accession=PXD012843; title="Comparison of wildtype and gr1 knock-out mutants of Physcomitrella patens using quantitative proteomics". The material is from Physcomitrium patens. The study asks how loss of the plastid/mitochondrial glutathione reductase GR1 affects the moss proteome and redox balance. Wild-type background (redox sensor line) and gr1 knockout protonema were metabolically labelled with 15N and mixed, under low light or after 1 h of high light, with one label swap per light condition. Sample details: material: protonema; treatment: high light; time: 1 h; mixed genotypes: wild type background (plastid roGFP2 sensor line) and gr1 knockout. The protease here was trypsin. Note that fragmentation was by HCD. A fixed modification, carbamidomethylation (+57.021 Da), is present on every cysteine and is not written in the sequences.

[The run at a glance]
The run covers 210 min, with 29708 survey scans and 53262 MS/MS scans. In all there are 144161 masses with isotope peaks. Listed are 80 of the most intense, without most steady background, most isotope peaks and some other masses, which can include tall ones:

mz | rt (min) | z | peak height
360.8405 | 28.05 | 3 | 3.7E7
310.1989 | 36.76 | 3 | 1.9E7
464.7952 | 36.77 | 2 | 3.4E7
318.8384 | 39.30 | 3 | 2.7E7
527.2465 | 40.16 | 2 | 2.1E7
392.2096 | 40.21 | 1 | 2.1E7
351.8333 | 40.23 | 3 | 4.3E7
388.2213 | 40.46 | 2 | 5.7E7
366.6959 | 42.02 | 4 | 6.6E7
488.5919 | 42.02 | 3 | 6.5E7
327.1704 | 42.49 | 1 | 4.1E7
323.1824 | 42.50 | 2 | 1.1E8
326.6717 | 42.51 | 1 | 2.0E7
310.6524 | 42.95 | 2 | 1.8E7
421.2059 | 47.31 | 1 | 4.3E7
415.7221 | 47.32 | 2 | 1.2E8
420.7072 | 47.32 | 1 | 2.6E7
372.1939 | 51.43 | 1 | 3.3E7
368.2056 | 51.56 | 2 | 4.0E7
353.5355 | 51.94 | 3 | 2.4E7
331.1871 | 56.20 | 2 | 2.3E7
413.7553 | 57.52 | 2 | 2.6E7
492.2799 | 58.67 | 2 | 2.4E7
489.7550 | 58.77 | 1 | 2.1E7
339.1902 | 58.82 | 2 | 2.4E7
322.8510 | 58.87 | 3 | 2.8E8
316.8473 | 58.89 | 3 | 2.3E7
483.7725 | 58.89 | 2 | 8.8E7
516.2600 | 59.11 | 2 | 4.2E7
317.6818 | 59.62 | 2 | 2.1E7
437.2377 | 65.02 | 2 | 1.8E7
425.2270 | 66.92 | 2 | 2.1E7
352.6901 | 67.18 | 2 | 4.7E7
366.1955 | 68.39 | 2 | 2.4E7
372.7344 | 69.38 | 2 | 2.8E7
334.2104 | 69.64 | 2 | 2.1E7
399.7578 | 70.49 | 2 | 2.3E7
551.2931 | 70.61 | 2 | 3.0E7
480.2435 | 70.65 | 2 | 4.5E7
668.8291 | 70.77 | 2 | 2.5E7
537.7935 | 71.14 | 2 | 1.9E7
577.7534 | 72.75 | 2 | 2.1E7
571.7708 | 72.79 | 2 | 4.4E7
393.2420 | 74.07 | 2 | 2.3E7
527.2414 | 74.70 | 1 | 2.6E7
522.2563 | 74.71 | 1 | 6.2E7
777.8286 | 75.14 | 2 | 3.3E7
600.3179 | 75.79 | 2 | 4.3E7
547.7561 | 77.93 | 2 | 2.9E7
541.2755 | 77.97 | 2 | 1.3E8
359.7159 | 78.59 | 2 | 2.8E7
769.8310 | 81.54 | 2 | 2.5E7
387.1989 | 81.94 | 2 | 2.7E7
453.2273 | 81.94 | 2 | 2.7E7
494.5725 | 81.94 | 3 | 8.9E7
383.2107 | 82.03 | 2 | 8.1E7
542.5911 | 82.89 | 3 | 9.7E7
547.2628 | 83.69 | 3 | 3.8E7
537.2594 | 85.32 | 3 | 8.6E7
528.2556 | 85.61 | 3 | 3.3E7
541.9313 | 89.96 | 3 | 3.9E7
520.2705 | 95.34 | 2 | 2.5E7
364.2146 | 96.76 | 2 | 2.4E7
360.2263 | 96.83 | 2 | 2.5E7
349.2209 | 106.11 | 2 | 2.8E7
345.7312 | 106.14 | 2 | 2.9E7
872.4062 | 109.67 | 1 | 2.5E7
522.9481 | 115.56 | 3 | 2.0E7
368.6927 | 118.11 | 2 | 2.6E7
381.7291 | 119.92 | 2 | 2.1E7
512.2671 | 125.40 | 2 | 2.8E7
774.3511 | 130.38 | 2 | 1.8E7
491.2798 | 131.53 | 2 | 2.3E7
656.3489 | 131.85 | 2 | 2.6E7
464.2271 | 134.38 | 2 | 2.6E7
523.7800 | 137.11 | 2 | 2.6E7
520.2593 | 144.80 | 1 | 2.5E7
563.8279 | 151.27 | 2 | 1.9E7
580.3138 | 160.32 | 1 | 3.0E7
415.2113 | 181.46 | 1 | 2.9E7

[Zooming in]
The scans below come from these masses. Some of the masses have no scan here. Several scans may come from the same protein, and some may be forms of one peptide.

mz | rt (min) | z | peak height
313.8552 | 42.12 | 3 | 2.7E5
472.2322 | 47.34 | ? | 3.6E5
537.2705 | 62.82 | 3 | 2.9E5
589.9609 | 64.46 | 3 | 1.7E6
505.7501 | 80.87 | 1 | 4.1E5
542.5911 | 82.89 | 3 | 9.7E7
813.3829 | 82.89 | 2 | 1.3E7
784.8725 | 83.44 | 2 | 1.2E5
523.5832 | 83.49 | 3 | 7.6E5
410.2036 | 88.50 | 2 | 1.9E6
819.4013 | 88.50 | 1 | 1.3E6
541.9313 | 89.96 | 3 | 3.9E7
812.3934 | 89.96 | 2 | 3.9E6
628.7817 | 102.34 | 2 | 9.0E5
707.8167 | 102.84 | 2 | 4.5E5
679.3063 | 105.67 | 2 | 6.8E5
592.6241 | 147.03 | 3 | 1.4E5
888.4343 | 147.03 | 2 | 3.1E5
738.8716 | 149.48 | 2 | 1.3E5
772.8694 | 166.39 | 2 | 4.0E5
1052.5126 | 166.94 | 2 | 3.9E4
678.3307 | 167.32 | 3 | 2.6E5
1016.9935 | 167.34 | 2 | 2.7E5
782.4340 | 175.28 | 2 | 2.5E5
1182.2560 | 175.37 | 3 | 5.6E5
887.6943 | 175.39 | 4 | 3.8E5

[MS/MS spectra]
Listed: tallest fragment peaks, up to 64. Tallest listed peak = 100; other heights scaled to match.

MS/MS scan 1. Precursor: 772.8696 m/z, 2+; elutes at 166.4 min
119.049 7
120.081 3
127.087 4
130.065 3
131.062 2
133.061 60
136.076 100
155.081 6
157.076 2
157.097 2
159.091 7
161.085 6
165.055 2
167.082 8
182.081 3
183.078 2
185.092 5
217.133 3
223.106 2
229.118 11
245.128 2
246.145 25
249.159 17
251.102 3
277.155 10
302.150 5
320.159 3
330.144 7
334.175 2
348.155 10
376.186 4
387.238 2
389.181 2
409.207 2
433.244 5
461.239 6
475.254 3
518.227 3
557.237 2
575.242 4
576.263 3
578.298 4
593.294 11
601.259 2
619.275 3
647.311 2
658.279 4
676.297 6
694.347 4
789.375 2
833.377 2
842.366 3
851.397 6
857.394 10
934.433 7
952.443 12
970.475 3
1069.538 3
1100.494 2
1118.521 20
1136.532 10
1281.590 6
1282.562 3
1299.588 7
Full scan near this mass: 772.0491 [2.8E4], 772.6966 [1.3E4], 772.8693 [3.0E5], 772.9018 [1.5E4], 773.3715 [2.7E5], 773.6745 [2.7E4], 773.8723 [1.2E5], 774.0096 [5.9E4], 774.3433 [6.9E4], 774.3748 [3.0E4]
Best hit: YLGPFSGETPSYLN (confidence 99%)
Peak annotations:
m/z 120.081: imm(F)
m/z 127.087: internal-GP-CO
m/z 133.061: y1
m/z 136.076: imm(Y)
m/z 155.081: internal-GP
m/z 157.097: internal-PS-CO
m/z 167.082: internal-PS-H2O
m/z 185.092: internal-PS
m/z 217.133: internal-PF-CO
m/z 223.106: internal-SY-CO
m/z 229.118: y2-NH3
m/z 245.128: internal-PF
m/z 246.145: y2
m/z 249.159: a2
m/z 251.102: internal-SY
m/z 277.155: b2
m/z 302.150: internal-GPF
m/z 330.144: internal-PSY-H2O
m/z 334.175: b3
m/z 348.155: internal-PSY
m/z 389.181: internal-GPFS
m/z 409.207: y3
m/z 461.239: internal-PSYL
m/z 518.227: internal-PFSGE
m/z 576.263: y5-NH3
m/z 578.298: b5
m/z 593.294: y5
m/z 619.275: internal-PFSGET
m/z 694.347: y6
m/z 833.377: b8-H2O
m/z 851.397: b8
m/z 934.433: b9-H2O
m/z 952.443: b9
m/z 1118.521: b11-H2O
m/z 1136.532: b11
m/z 1281.590: b12-H2O
m/z 1299.588: b12

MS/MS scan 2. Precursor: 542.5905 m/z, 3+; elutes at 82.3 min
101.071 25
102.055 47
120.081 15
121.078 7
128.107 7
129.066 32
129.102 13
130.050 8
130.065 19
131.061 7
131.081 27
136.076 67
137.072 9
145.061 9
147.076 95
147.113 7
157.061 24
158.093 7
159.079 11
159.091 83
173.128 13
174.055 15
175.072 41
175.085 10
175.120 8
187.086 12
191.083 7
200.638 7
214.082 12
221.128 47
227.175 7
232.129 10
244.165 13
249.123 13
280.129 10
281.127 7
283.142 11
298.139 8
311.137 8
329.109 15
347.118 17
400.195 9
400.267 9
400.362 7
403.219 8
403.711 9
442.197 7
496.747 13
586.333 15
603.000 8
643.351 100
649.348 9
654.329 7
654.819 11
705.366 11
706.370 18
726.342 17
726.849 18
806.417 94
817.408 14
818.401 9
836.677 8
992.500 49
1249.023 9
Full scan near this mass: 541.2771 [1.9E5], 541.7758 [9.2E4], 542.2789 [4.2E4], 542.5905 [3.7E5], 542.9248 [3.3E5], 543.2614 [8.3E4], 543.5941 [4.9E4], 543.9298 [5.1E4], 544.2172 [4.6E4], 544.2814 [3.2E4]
Best hit: SSGSDSIWYGADRPK (confidence 99%)
Peak annotations:
m/z 101.071: internal-GA-CO
m/z 129.066: internal-GA
m/z 129.102: y1-H2O
m/z 136.076: imm(Y)
m/z 145.061: internal-SG
m/z 147.076: a2
m/z 147.113: y1
m/z 157.061: b2-H2O
m/z 159.091: imm(W)
m/z 175.072: b2
m/z 200.638: y3²⁺
m/z 214.082: b3-H2O
m/z 244.165: y2
m/z 347.118: internal-SGSD
m/z 400.195: internal-GADR
m/z 400.267: y3
m/z 403.711: y7²⁺
m/z 496.747: y8²⁺
m/z 586.333: y5
m/z 643.351: y6
m/z 654.329: y11²⁺
m/z 726.342: y13²⁺
m/z 726.849: y13²⁺ M+1
m/z 806.417: y7
m/z 992.500: y8

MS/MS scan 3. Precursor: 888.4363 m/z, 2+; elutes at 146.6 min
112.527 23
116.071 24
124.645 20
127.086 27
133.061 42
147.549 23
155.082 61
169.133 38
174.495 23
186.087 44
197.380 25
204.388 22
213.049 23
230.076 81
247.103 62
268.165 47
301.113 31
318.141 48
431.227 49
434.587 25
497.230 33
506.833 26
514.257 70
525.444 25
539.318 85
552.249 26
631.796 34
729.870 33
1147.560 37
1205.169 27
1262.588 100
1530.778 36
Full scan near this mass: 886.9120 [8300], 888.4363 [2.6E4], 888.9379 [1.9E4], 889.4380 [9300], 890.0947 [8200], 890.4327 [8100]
Best hit: GPLENLSDHLADPVANN (confidence 90%)
Peak annotations:
m/z 127.086: a2
m/z 133.061: y1
m/z 155.082: b2
m/z 186.087: internal-AN
m/z 230.076: y2-NH3
m/z 247.103: y2
m/z 268.165: b3
m/z 301.113: y3-NH3
m/z 318.141: y3
m/z 497.230: y5-NH3
m/z 514.257: y5
m/z 631.796: b12²⁺
m/z 729.870: b14²⁺
m/z 1147.560: b11
m/z 1262.588: b12

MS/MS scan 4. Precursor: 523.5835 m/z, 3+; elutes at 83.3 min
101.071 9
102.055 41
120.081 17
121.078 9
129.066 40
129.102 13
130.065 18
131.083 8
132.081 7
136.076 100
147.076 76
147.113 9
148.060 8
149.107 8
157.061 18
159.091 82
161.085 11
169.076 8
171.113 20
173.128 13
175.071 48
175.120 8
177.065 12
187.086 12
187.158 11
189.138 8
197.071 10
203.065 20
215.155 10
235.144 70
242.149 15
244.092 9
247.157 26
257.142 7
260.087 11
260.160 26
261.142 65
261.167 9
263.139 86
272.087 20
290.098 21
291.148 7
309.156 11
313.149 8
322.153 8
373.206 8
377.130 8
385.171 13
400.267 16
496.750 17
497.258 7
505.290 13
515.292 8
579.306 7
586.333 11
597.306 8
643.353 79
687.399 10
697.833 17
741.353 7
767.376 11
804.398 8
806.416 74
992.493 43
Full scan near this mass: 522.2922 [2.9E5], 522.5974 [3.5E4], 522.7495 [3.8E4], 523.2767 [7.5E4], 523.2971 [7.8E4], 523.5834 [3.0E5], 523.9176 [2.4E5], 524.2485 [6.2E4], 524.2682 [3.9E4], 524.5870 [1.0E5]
Best hit: SSSDSIWYGADRPK (confidence 99%)
Peak annotations:
m/z 101.071: internal-GA-CO
m/z 129.066: internal-GA
m/z 129.102: y1-H2O
m/z 136.076: imm(Y)
m/z 147.076: a2
m/z 147.113: y1
m/z 157.061: b2-H2O
m/z 159.091: imm(W)
m/z 175.071: b2
m/z 203.065: internal-SD
m/z 244.092: b3-H2O
m/z 272.087: internal-SSD-H2O
m/z 290.098: internal-SSD
m/z 377.130: b4
m/z 400.267: y3
m/z 496.750: y8²⁺
m/z 515.292: y4
m/z 586.333: y5
m/z 643.353: y6
m/z 697.833: y12²⁺
m/z 741.353: y13²⁺
m/z 806.416: y7
m/z 992.493: y8

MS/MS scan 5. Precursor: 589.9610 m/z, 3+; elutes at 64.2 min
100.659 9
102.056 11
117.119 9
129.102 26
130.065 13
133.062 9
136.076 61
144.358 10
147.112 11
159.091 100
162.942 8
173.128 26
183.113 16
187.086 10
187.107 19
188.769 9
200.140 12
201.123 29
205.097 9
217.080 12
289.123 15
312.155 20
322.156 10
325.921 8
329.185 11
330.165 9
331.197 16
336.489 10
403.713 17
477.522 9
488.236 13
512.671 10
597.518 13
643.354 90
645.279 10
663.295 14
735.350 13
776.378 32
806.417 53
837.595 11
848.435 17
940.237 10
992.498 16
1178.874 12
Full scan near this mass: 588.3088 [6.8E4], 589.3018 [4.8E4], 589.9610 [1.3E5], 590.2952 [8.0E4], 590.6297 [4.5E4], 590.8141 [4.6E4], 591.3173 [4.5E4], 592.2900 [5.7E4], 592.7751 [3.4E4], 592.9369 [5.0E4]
Against scan 4, the neutral mass is about 199.13 Da heavier. Shared peaks include scan 4's y1, y6, y7 and y8.
Best hit: KASSSDSIWYGADRPK (confidence 90%)
Peak annotations:
m/z 129.102: y1-H2O
m/z 136.076: imm(Y)
m/z 147.112: y1
m/z 159.091: imm(W)
m/z 173.128: internal-SI-CO
m/z 183.113: b2-NH3
m/z 200.140: b2
m/z 201.123: internal-SI
m/z 403.713: y7²⁺
m/z 488.236: y8-NH3²⁺
m/z 643.354: y6
m/z 663.295: b7
m/z 776.378: b8
m/z 806.417: y7
m/z 992.498: y8

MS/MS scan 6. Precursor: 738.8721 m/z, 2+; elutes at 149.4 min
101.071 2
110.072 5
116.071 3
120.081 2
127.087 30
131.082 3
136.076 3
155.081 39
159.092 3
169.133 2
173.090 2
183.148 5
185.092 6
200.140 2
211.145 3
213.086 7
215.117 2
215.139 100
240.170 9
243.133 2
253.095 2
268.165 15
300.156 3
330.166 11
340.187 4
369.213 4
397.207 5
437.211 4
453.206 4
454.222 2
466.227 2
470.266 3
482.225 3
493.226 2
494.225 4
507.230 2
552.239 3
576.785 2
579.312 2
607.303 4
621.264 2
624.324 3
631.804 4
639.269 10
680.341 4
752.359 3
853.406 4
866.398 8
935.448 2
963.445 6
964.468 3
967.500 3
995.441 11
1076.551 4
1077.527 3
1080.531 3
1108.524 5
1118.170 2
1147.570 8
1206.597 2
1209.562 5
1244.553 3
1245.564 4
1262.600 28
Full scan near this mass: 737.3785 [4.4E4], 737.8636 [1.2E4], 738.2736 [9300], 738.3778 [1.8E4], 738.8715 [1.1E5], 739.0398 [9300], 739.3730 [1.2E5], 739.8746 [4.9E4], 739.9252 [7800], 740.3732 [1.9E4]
Relative to scan 3, this peptide measures about 299.13 Da lighter. The peaks in common include scan 3's b2, b3, b11, b12 and b12²⁺.
Best hit: GPLENLSDHLADPV (confidence 99%)
Peak annotations:
m/z 110.072: imm(H)
m/z 127.087: a2
m/z 155.081: b2
m/z 183.148: internal-PL-CO
m/z 185.092: internal-DP-CO
m/z 211.145: internal-PL
m/z 213.086: internal-DP
m/z 215.139: y2
m/z 240.170: a3
m/z 243.133: internal-LE
m/z 253.095: internal-DH
m/z 268.165: b3
m/z 300.156: internal-LAD
m/z 330.166: y3
m/z 340.187: internal-PLE
m/z 369.213: a4
m/z 397.207: b4
m/z 437.211: internal-DHLA
m/z 453.206: internal-LSDH
m/z 482.225: b9²⁺
m/z 494.225: b5-NH3
m/z 607.303: b6-NH3
m/z 631.804: b12²⁺
m/z 853.406: y8
m/z 963.445: b9
m/z 1080.531: y10
m/z 1147.570: b11
m/z 1209.562: y11
m/z 1245.564: b12-NH3
m/z 1262.600: b12

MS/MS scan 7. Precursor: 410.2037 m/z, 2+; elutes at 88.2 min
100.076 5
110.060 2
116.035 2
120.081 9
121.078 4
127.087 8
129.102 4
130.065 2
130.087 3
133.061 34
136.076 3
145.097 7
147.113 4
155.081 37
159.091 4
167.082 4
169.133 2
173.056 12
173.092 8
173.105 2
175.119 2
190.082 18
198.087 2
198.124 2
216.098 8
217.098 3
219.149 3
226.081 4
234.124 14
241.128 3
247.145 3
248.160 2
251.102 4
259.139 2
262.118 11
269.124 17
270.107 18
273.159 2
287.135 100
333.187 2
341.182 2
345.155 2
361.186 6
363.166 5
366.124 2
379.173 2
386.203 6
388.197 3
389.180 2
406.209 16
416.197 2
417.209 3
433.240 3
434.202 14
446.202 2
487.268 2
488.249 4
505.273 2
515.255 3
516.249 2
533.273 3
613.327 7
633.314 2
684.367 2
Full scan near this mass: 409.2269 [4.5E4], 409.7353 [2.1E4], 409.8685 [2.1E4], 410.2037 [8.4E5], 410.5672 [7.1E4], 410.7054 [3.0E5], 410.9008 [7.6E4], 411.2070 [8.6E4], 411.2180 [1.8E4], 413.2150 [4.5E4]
Best hit: ATNFVPGN (confidence 99%)
Peak annotations:
m/z 116.035: y1-NH3
m/z 120.081: imm(F)
m/z 133.061: y1
m/z 145.097: a2
m/z 155.081: b2-H2O
m/z 173.056: y2-NH3
m/z 173.092: b2
m/z 190.082: y2
m/z 198.087: internal-TN-H2O
m/z 216.098: internal-TN
m/z 219.149: internal-FV-CO
m/z 234.124: internal-NF-CO
m/z 247.145: internal-FV
m/z 259.139: a3
m/z 262.118: internal-NF
m/z 269.124: b3-H2O
m/z 270.107: b3-NH3
m/z 287.135: b3
m/z 345.155: internal-TNF-H2O
m/z 361.186: internal-NFV
m/z 363.166: internal-TNF
m/z 386.203: y4
m/z 406.209: a4
m/z 416.197: b4-H2O
m/z 434.202: b4
m/z 505.273: a5
m/z 516.249: b5-NH3
m/z 533.273: b5

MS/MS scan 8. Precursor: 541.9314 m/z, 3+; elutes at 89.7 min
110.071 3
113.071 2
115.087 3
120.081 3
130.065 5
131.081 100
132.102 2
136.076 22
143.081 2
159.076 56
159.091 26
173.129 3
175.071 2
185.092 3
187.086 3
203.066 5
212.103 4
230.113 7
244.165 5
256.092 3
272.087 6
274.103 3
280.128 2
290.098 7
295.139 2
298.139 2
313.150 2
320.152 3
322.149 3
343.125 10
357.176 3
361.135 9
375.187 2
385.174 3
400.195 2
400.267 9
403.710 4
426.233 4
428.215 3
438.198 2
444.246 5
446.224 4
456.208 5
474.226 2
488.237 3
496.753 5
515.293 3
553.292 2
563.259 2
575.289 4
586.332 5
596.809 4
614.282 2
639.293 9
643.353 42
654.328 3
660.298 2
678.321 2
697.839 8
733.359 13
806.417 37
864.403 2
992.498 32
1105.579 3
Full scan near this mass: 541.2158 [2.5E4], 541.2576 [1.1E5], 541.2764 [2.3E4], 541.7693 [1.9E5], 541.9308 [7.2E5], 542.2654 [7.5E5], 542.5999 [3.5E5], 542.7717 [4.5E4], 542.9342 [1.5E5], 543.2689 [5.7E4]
Best hit: SAASDSIWYGADRPK (confidence 99%)
Peak annotations:
m/z 115.087: internal-AA-CO
m/z 131.081: a2
m/z 136.076: imm(Y)
m/z 143.081: internal-AA
m/z 159.076: b2
m/z 159.091: imm(W)
m/z 175.071: internal-SD-CO
m/z 203.066: internal-SD
m/z 212.103: b3-H2O
m/z 230.113: b3
m/z 244.165: y2
m/z 256.092: internal-ASD-H2O
m/z 272.087: internal-SDS-H2O
m/z 274.103: internal-ASD
m/z 290.098: internal-SDS
m/z 361.135: internal-ASDS
m/z 400.195: internal-GADR
m/z 400.267: y3
m/z 403.710: y7²⁺
m/z 488.237: y8-NH3²⁺
m/z 496.753: y8²⁺
m/z 515.293: y4
m/z 553.292: y9²⁺
m/z 586.332: y5
m/z 596.809: y10²⁺
m/z 614.282: b7-H2O
m/z 643.353: y6
m/z 654.328: y11²⁺
m/z 697.839: y12²⁺
m/z 733.359: y13²⁺
m/z 806.417: y7
m/z 992.498: y8
m/z 1105.579: y9

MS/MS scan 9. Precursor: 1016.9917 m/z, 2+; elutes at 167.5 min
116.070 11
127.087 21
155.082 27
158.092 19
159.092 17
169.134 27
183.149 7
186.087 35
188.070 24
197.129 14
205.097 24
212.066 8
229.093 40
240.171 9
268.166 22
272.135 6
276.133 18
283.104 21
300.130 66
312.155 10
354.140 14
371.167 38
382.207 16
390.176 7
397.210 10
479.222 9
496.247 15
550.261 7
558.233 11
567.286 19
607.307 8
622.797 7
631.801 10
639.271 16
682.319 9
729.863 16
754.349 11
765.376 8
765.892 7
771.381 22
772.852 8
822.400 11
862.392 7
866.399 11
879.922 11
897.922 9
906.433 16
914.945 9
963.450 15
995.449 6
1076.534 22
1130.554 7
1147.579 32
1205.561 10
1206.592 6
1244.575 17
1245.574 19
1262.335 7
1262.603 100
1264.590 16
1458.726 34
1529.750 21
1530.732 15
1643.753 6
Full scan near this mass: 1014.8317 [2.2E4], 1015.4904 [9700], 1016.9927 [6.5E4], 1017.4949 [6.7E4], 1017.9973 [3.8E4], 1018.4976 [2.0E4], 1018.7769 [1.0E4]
Compared with scan 3, the neutral mass is about 257.11 Da heavier. The peaks in common include that scan's b2, b3, b11, b12, b12²⁺ and b14²⁺. Shifted by that mass: that scan's y1 to 390.176 (y3 here), y5 to 771.381 (y7 here).
Best hit: GPLENLSDHLADPVANNAW (confidence 99%)
Peak annotations:
m/z 127.087: a2
m/z 155.082: b2
m/z 158.092: internal-AN-CO
m/z 159.092: imm(W)
m/z 169.134: internal-PV-CO
m/z 186.087: internal-AN
m/z 197.129: internal-PV
m/z 205.097: y1
m/z 229.093: internal-NN
m/z 240.171: a3
m/z 268.166: b3
m/z 276.133: y2
m/z 300.130: internal-ANN
m/z 312.155: internal-DPV
m/z 371.167: internal-ANNA
m/z 382.207: internal-PVAN
m/z 390.176: y3
m/z 397.210: b4
m/z 496.247: internal-PVANN
m/z 558.233: y5-NH3
m/z 567.286: internal-PVANNA
m/z 607.307: b6-NH3
m/z 622.797: b12-H2O²⁺
m/z 631.801: b12²⁺
m/z 729.863: b14²⁺
m/z 754.349: y7-NH3
m/z 765.376: b15²⁺
m/z 771.381: y7
m/z 822.400: b16²⁺
m/z 906.433: b18-NH3²⁺
m/z 914.945: b18²⁺
m/z 963.450: b9
m/z 1076.534: b10
m/z 1130.554: b11-NH3
m/z 1147.579: b11
m/z 1244.575: b12-H2O
m/z 1245.574: b12-NH3
m/z 1262.603: b12
m/z 1458.726: b14
m/z 1529.750: b15

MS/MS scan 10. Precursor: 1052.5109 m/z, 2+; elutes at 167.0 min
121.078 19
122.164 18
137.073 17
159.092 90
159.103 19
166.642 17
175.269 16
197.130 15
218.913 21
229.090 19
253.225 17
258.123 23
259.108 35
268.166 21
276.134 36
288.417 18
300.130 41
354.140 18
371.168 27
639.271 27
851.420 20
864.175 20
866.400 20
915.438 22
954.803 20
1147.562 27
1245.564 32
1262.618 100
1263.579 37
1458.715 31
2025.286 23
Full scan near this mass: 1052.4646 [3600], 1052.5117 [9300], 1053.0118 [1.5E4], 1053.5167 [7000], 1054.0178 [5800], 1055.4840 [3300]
Compared with scan 9, this peptide measures about 71.04 Da heavier. The peaks in common include that scan's b3, b11, b12 and b14. Shifted by that mass: that scan's y1 to 276.134 (y2 here).
Best hit: GPLENLSDHLADPVANNAWA (confidence 90%)
Peak annotations:
m/z 137.073: b2-H2O
m/z 159.092: imm(W)
m/z 197.130: internal-PV
m/z 258.123: y2-H2O
m/z 268.166: b3
m/z 276.134: y2
m/z 300.130: internal-ANN
m/z 371.168: internal-ANNA
m/z 1147.562: b11
m/z 1245.564: b12-NH3
m/z 1262.618: b12
m/z 1458.715: b14

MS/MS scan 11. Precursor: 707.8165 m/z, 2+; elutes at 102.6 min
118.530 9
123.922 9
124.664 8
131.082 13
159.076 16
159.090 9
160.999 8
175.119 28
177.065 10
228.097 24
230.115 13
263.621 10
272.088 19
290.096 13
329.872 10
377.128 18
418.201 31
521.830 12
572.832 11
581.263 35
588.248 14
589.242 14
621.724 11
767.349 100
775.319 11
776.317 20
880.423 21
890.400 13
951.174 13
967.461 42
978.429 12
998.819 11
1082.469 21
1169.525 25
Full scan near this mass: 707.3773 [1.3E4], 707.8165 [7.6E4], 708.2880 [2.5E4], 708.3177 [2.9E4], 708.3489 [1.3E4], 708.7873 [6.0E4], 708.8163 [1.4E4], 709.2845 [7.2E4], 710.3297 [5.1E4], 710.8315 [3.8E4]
Best hit: ASSSDSIWYGADR (confidence 99%)
Peak annotations:
m/z 131.082: a2
m/z 159.076: b2
m/z 159.090: imm(W)
m/z 175.119: y1
m/z 228.097: b3-H2O
m/z 272.088: internal-SSD-H2O
m/z 290.096: internal-SSD
m/z 377.128: internal-SSSD
m/z 418.201: y4
m/z 581.263: y5
m/z 767.349: y6
m/z 880.423: y7
m/z 967.461: y8
m/z 1082.469: y9
m/z 1169.525: y10

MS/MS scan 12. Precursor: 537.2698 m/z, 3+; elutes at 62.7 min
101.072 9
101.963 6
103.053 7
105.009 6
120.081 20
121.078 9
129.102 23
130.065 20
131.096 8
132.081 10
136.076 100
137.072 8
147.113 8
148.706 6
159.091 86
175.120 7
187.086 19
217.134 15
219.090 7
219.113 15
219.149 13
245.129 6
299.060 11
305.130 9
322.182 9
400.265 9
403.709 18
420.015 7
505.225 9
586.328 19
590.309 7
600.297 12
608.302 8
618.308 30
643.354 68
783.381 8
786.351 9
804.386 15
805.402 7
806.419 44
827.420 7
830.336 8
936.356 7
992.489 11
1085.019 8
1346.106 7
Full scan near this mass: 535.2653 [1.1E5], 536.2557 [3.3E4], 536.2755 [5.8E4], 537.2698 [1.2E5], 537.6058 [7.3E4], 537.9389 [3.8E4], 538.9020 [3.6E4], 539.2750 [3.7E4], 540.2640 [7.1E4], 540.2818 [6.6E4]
Best hit: KSSDSIWYGADRPK (confidence 99%)
Peak annotations:
m/z 129.102: y1-H2O
m/z 136.076: imm(Y)
m/z 147.113: y1
m/z 159.091: imm(W)
m/z 322.182: y6²⁺
m/z 400.265: y3
m/z 403.709: y7²⁺
m/z 505.225: b5
m/z 586.328: y5
m/z 590.309: a6
m/z 600.297: b6-H2O
m/z 618.308: b6
m/z 643.354: y6
m/z 804.386: b7
m/z 805.402: prec²⁺
m/z 806.419: y7
m/z 992.489: y8

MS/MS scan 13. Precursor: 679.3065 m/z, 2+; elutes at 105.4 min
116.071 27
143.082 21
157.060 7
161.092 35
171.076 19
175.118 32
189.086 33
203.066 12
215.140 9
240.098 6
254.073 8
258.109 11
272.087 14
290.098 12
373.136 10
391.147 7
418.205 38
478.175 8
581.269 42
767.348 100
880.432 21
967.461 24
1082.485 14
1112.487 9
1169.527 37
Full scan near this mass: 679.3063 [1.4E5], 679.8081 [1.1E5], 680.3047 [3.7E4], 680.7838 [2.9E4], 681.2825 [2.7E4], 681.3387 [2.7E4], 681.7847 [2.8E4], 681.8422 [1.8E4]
Best hit: STSDSIWYGADR (confidence 99%)
Peak annotations:
m/z 161.092: a2
m/z 171.076: b2-H2O
m/z 175.118: y1
m/z 189.086: b2
m/z 203.066: internal-SD
m/z 258.109: b3-H2O
m/z 272.087: internal-SDS-H2O
m/z 290.098: internal-SDS
m/z 373.136: b4-H2O
m/z 391.147: b4
m/z 418.205: y4
m/z 478.175: b5
m/z 581.269: y5
m/z 767.348: y6
m/z 880.432: y7
m/z 967.461: y8
m/z 1082.485: y9
m/z 1169.527: y10

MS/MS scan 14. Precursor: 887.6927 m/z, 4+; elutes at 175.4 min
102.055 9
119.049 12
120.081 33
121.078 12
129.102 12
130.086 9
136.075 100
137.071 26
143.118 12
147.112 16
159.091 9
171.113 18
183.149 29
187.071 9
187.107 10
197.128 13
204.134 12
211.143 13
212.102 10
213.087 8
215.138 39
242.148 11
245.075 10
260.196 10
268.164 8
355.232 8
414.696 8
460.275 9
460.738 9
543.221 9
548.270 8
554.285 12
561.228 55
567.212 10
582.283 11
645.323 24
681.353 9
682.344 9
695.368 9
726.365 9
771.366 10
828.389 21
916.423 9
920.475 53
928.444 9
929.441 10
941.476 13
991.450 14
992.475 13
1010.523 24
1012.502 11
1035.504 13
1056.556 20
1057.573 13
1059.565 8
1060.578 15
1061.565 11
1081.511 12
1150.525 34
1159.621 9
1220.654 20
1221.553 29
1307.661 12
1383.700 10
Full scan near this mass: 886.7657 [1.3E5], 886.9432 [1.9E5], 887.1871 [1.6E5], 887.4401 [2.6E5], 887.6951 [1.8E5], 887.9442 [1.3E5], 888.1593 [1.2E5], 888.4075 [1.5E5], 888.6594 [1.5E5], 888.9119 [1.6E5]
Best hit: VAGGPLGEITDPIYPGGSFDPLGLADDPDTFAELK at M+3 (confidence 90%)
Peak annotations:
m/z 102.055: imm(E)
m/z 120.081: imm(F)
m/z 129.102: y1-H2O
m/z 130.086: y1-NH3
m/z 136.075: imm(Y)
m/z 143.118: a2
m/z 147.112: y1
m/z 171.113: b2
m/z 183.149: internal-PL-CO
m/z 187.071: internal-GE
m/z 197.128: internal-IT-H2O
m/z 211.143: internal-PL
m/z 212.102: internal-GGP
m/z 213.087: internal-DP
m/z 215.138: internal-IT
m/z 242.148: internal-GLA
m/z 260.196: y2
m/z 268.164: internal-GPL
m/z 355.232: internal-LGLA
m/z 460.275: y4
m/z 460.738: y8²⁺
m/z 561.228: internal-PGGSFD
m/z 681.353: b8
m/z 920.475: y8
m/z 1010.523: b11
m/z 1035.504: y9
m/z 1081.511: y21²⁺
m/z 1150.525: y10
m/z 1220.654: b13
m/z 1221.553: y11
m/z 1383.700: b14

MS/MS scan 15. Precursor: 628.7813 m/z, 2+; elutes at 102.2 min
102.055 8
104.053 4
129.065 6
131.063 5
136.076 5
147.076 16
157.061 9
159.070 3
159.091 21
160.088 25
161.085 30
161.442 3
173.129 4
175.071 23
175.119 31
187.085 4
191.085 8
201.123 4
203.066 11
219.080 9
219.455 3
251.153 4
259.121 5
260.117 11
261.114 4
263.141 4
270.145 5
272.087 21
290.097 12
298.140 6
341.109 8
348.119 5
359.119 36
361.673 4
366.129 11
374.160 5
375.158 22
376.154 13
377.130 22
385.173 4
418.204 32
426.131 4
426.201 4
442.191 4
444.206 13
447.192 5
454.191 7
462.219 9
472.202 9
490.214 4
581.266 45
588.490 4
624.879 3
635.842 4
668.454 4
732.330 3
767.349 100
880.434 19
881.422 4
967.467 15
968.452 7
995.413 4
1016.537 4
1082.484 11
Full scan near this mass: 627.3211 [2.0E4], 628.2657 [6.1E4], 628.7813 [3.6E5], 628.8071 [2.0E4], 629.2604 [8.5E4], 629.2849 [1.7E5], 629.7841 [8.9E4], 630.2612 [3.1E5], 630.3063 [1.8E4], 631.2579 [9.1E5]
Relative to scan 11, this peptide measures about 158.07 Da lighter. Recurring here: scan 11's y1, y4, y5, y6, y7, y8 and y9.
Best hit: SSDSIWYGADR (confidence 99%)
Peak annotations:
m/z 129.065: internal-GA
m/z 136.076: imm(Y)
m/z 147.076: a2
m/z 157.061: b2-H2O
m/z 159.091: imm(W)
m/z 173.129: internal-SI-CO
m/z 175.071: b2
m/z 175.119: y1
m/z 201.123: internal-SI
m/z 203.066: internal-SD
m/z 272.087: b3-H2O
m/z 290.097: b3
m/z 359.119: b4-H2O
m/z 377.130: b4
m/z 418.204: y4
m/z 462.219: a5
m/z 472.202: b5-H2O
m/z 490.214: b5
m/z 581.266: y5
m/z 767.349: y6
m/z 880.434: y7
m/z 967.467: y8
m/z 1082.484: y9

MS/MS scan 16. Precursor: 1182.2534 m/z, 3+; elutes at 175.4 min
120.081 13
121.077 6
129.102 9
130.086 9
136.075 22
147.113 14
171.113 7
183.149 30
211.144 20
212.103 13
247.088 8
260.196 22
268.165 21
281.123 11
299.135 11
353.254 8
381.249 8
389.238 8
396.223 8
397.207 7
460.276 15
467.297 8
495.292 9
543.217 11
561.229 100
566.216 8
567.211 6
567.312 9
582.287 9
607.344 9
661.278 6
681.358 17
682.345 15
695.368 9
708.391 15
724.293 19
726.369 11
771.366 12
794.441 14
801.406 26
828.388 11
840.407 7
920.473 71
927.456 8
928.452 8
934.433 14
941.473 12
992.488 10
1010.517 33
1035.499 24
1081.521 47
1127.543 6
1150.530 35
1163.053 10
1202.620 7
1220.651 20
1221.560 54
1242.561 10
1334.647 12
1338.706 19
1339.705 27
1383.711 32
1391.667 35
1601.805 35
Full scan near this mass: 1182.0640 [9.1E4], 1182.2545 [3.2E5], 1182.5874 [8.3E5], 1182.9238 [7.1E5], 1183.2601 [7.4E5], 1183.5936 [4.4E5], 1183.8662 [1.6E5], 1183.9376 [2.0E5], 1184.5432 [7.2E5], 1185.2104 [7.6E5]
Best hit: VAGGPLGEITDPIYPGGSFDPLGLADDPDTFAELK (confidence 99%)
Peak annotations:
m/z 120.081: imm(F)
m/z 129.102: y1-H2O
m/z 130.086: y1-NH3
m/z 136.075: imm(Y)
m/z 147.113: y1
m/z 171.113: b2
m/z 183.149: internal-PL-CO
m/z 211.144: internal-PL
m/z 212.103: internal-GGP
m/z 260.196: y2
m/z 268.165: internal-GPL
m/z 299.135: internal-PGGS
m/z 381.249: internal-PLGL
m/z 389.238: y3
m/z 397.207: internal-PLGE
m/z 460.276: y4
m/z 467.297: a6
m/z 495.292: b6
m/z 561.229: internal-PGGSFD
m/z 567.312: internal-PLGLAD
m/z 607.344: y5
m/z 661.278: internal-PDTFAE
m/z 681.358: b8
m/z 708.391: y6
m/z 794.441: b9
m/z 801.406: y15²⁺
m/z 920.473: y8
m/z 1010.517: b11
m/z 1035.499: y9
m/z 1081.521: y21²⁺
m/z 1150.530: y10
m/z 1163.053: y22²⁺
m/z 1220.651: b13
m/z 1221.560: y11
m/z 1334.647: y12
m/z 1383.711: b14
m/z 1391.667: y13
m/z 1601.805: y15

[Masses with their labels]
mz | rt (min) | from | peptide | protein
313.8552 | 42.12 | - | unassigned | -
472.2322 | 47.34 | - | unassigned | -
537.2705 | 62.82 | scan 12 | KSSDSIWYGADRPK | a variant or close relative of PHYPADRAFT_124625
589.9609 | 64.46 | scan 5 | KASSSDSIWYGADRPK | a variant or close relative of PHYPADRAFT_124625
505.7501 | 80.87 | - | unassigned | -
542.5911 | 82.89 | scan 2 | SSGSDSIWYGADRPK | a variant or close relative of PHYPADRAFT_124625
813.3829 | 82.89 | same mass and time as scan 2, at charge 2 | SSGSDSIWYGADRPK | a variant or close relative of PHYPADRAFT_124625
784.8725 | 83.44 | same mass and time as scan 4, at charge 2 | SSSDSIWYGADRPK | a variant or close relative of PHYPADRAFT_124625
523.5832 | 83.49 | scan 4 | SSSDSIWYGADRPK | a variant or close relative of PHYPADRAFT_124625
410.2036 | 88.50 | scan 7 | ATNFVPGN | a variant or close relative of PHYPADRAFT_124625
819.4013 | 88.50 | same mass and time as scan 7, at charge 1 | ATNFVPGN | a variant or close relative of PHYPADRAFT_124625
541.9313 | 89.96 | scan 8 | SAASDSIWYGADRPK | a variant or close relative of PHYPADRAFT_124625
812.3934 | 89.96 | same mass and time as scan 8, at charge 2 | SAASDSIWYGADRPK | a variant or close relative of PHYPADRAFT_124625
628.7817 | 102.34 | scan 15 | SSDSIWYGADR | a variant or close relative of PHYPADRAFT_124625
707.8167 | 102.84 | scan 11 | ASSSDSIWYGADR | a variant or close relative of PHYPADRAFT_124625
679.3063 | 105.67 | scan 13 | STSDSIWYGADR | a variant or close relative of PHYPADRAFT_124625
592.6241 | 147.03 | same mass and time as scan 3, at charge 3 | GPLENLSDHLADPVANN | a variant or close relative of PHYPADRAFT_124625
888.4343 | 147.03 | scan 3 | GPLENLSDHLADPVANN | a variant or close relative of PHYPADRAFT_124625
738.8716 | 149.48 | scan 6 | GPLENLSDHLADPV | a variant or close relative of PHYPADRAFT_124625
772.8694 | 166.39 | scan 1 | YLGPFSGETPSYLN | a variant or close relative of PHYPADRAFT_124625
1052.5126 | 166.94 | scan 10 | GPLENLSDHLADPVANNAWA | a variant or close relative of PHYPADRAFT_124625
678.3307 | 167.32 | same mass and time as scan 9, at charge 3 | GPLENLSDHLADPVANNAW | a variant or close relative of PHYPADRAFT_124625
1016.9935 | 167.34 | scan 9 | GPLENLSDHLADPVANNAW | a variant or close relative of PHYPADRAFT_124625
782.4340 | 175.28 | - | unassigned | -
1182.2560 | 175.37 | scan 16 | VAGGPLGEITDPIYPGGSFDPLGLADDPDTFAELK | a variant or close relative of PHYPADRAFT_124625
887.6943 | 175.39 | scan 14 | VAGGPLGEITDPIYPGGSFDPLGLADDPDTFAELK at M+3 | a variant or close relative of PHYPADRAFT_124625

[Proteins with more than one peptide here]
- Scans 1, 2, 3, 4, 5, 6, 7, 8, 9, 10, 11, 12, 13, 14, 15 and 16: 15 peptides of Chlorophyll a-b binding protein, chloroplastic (PHYPADRAFT_124625, P20866) or of its close relatives.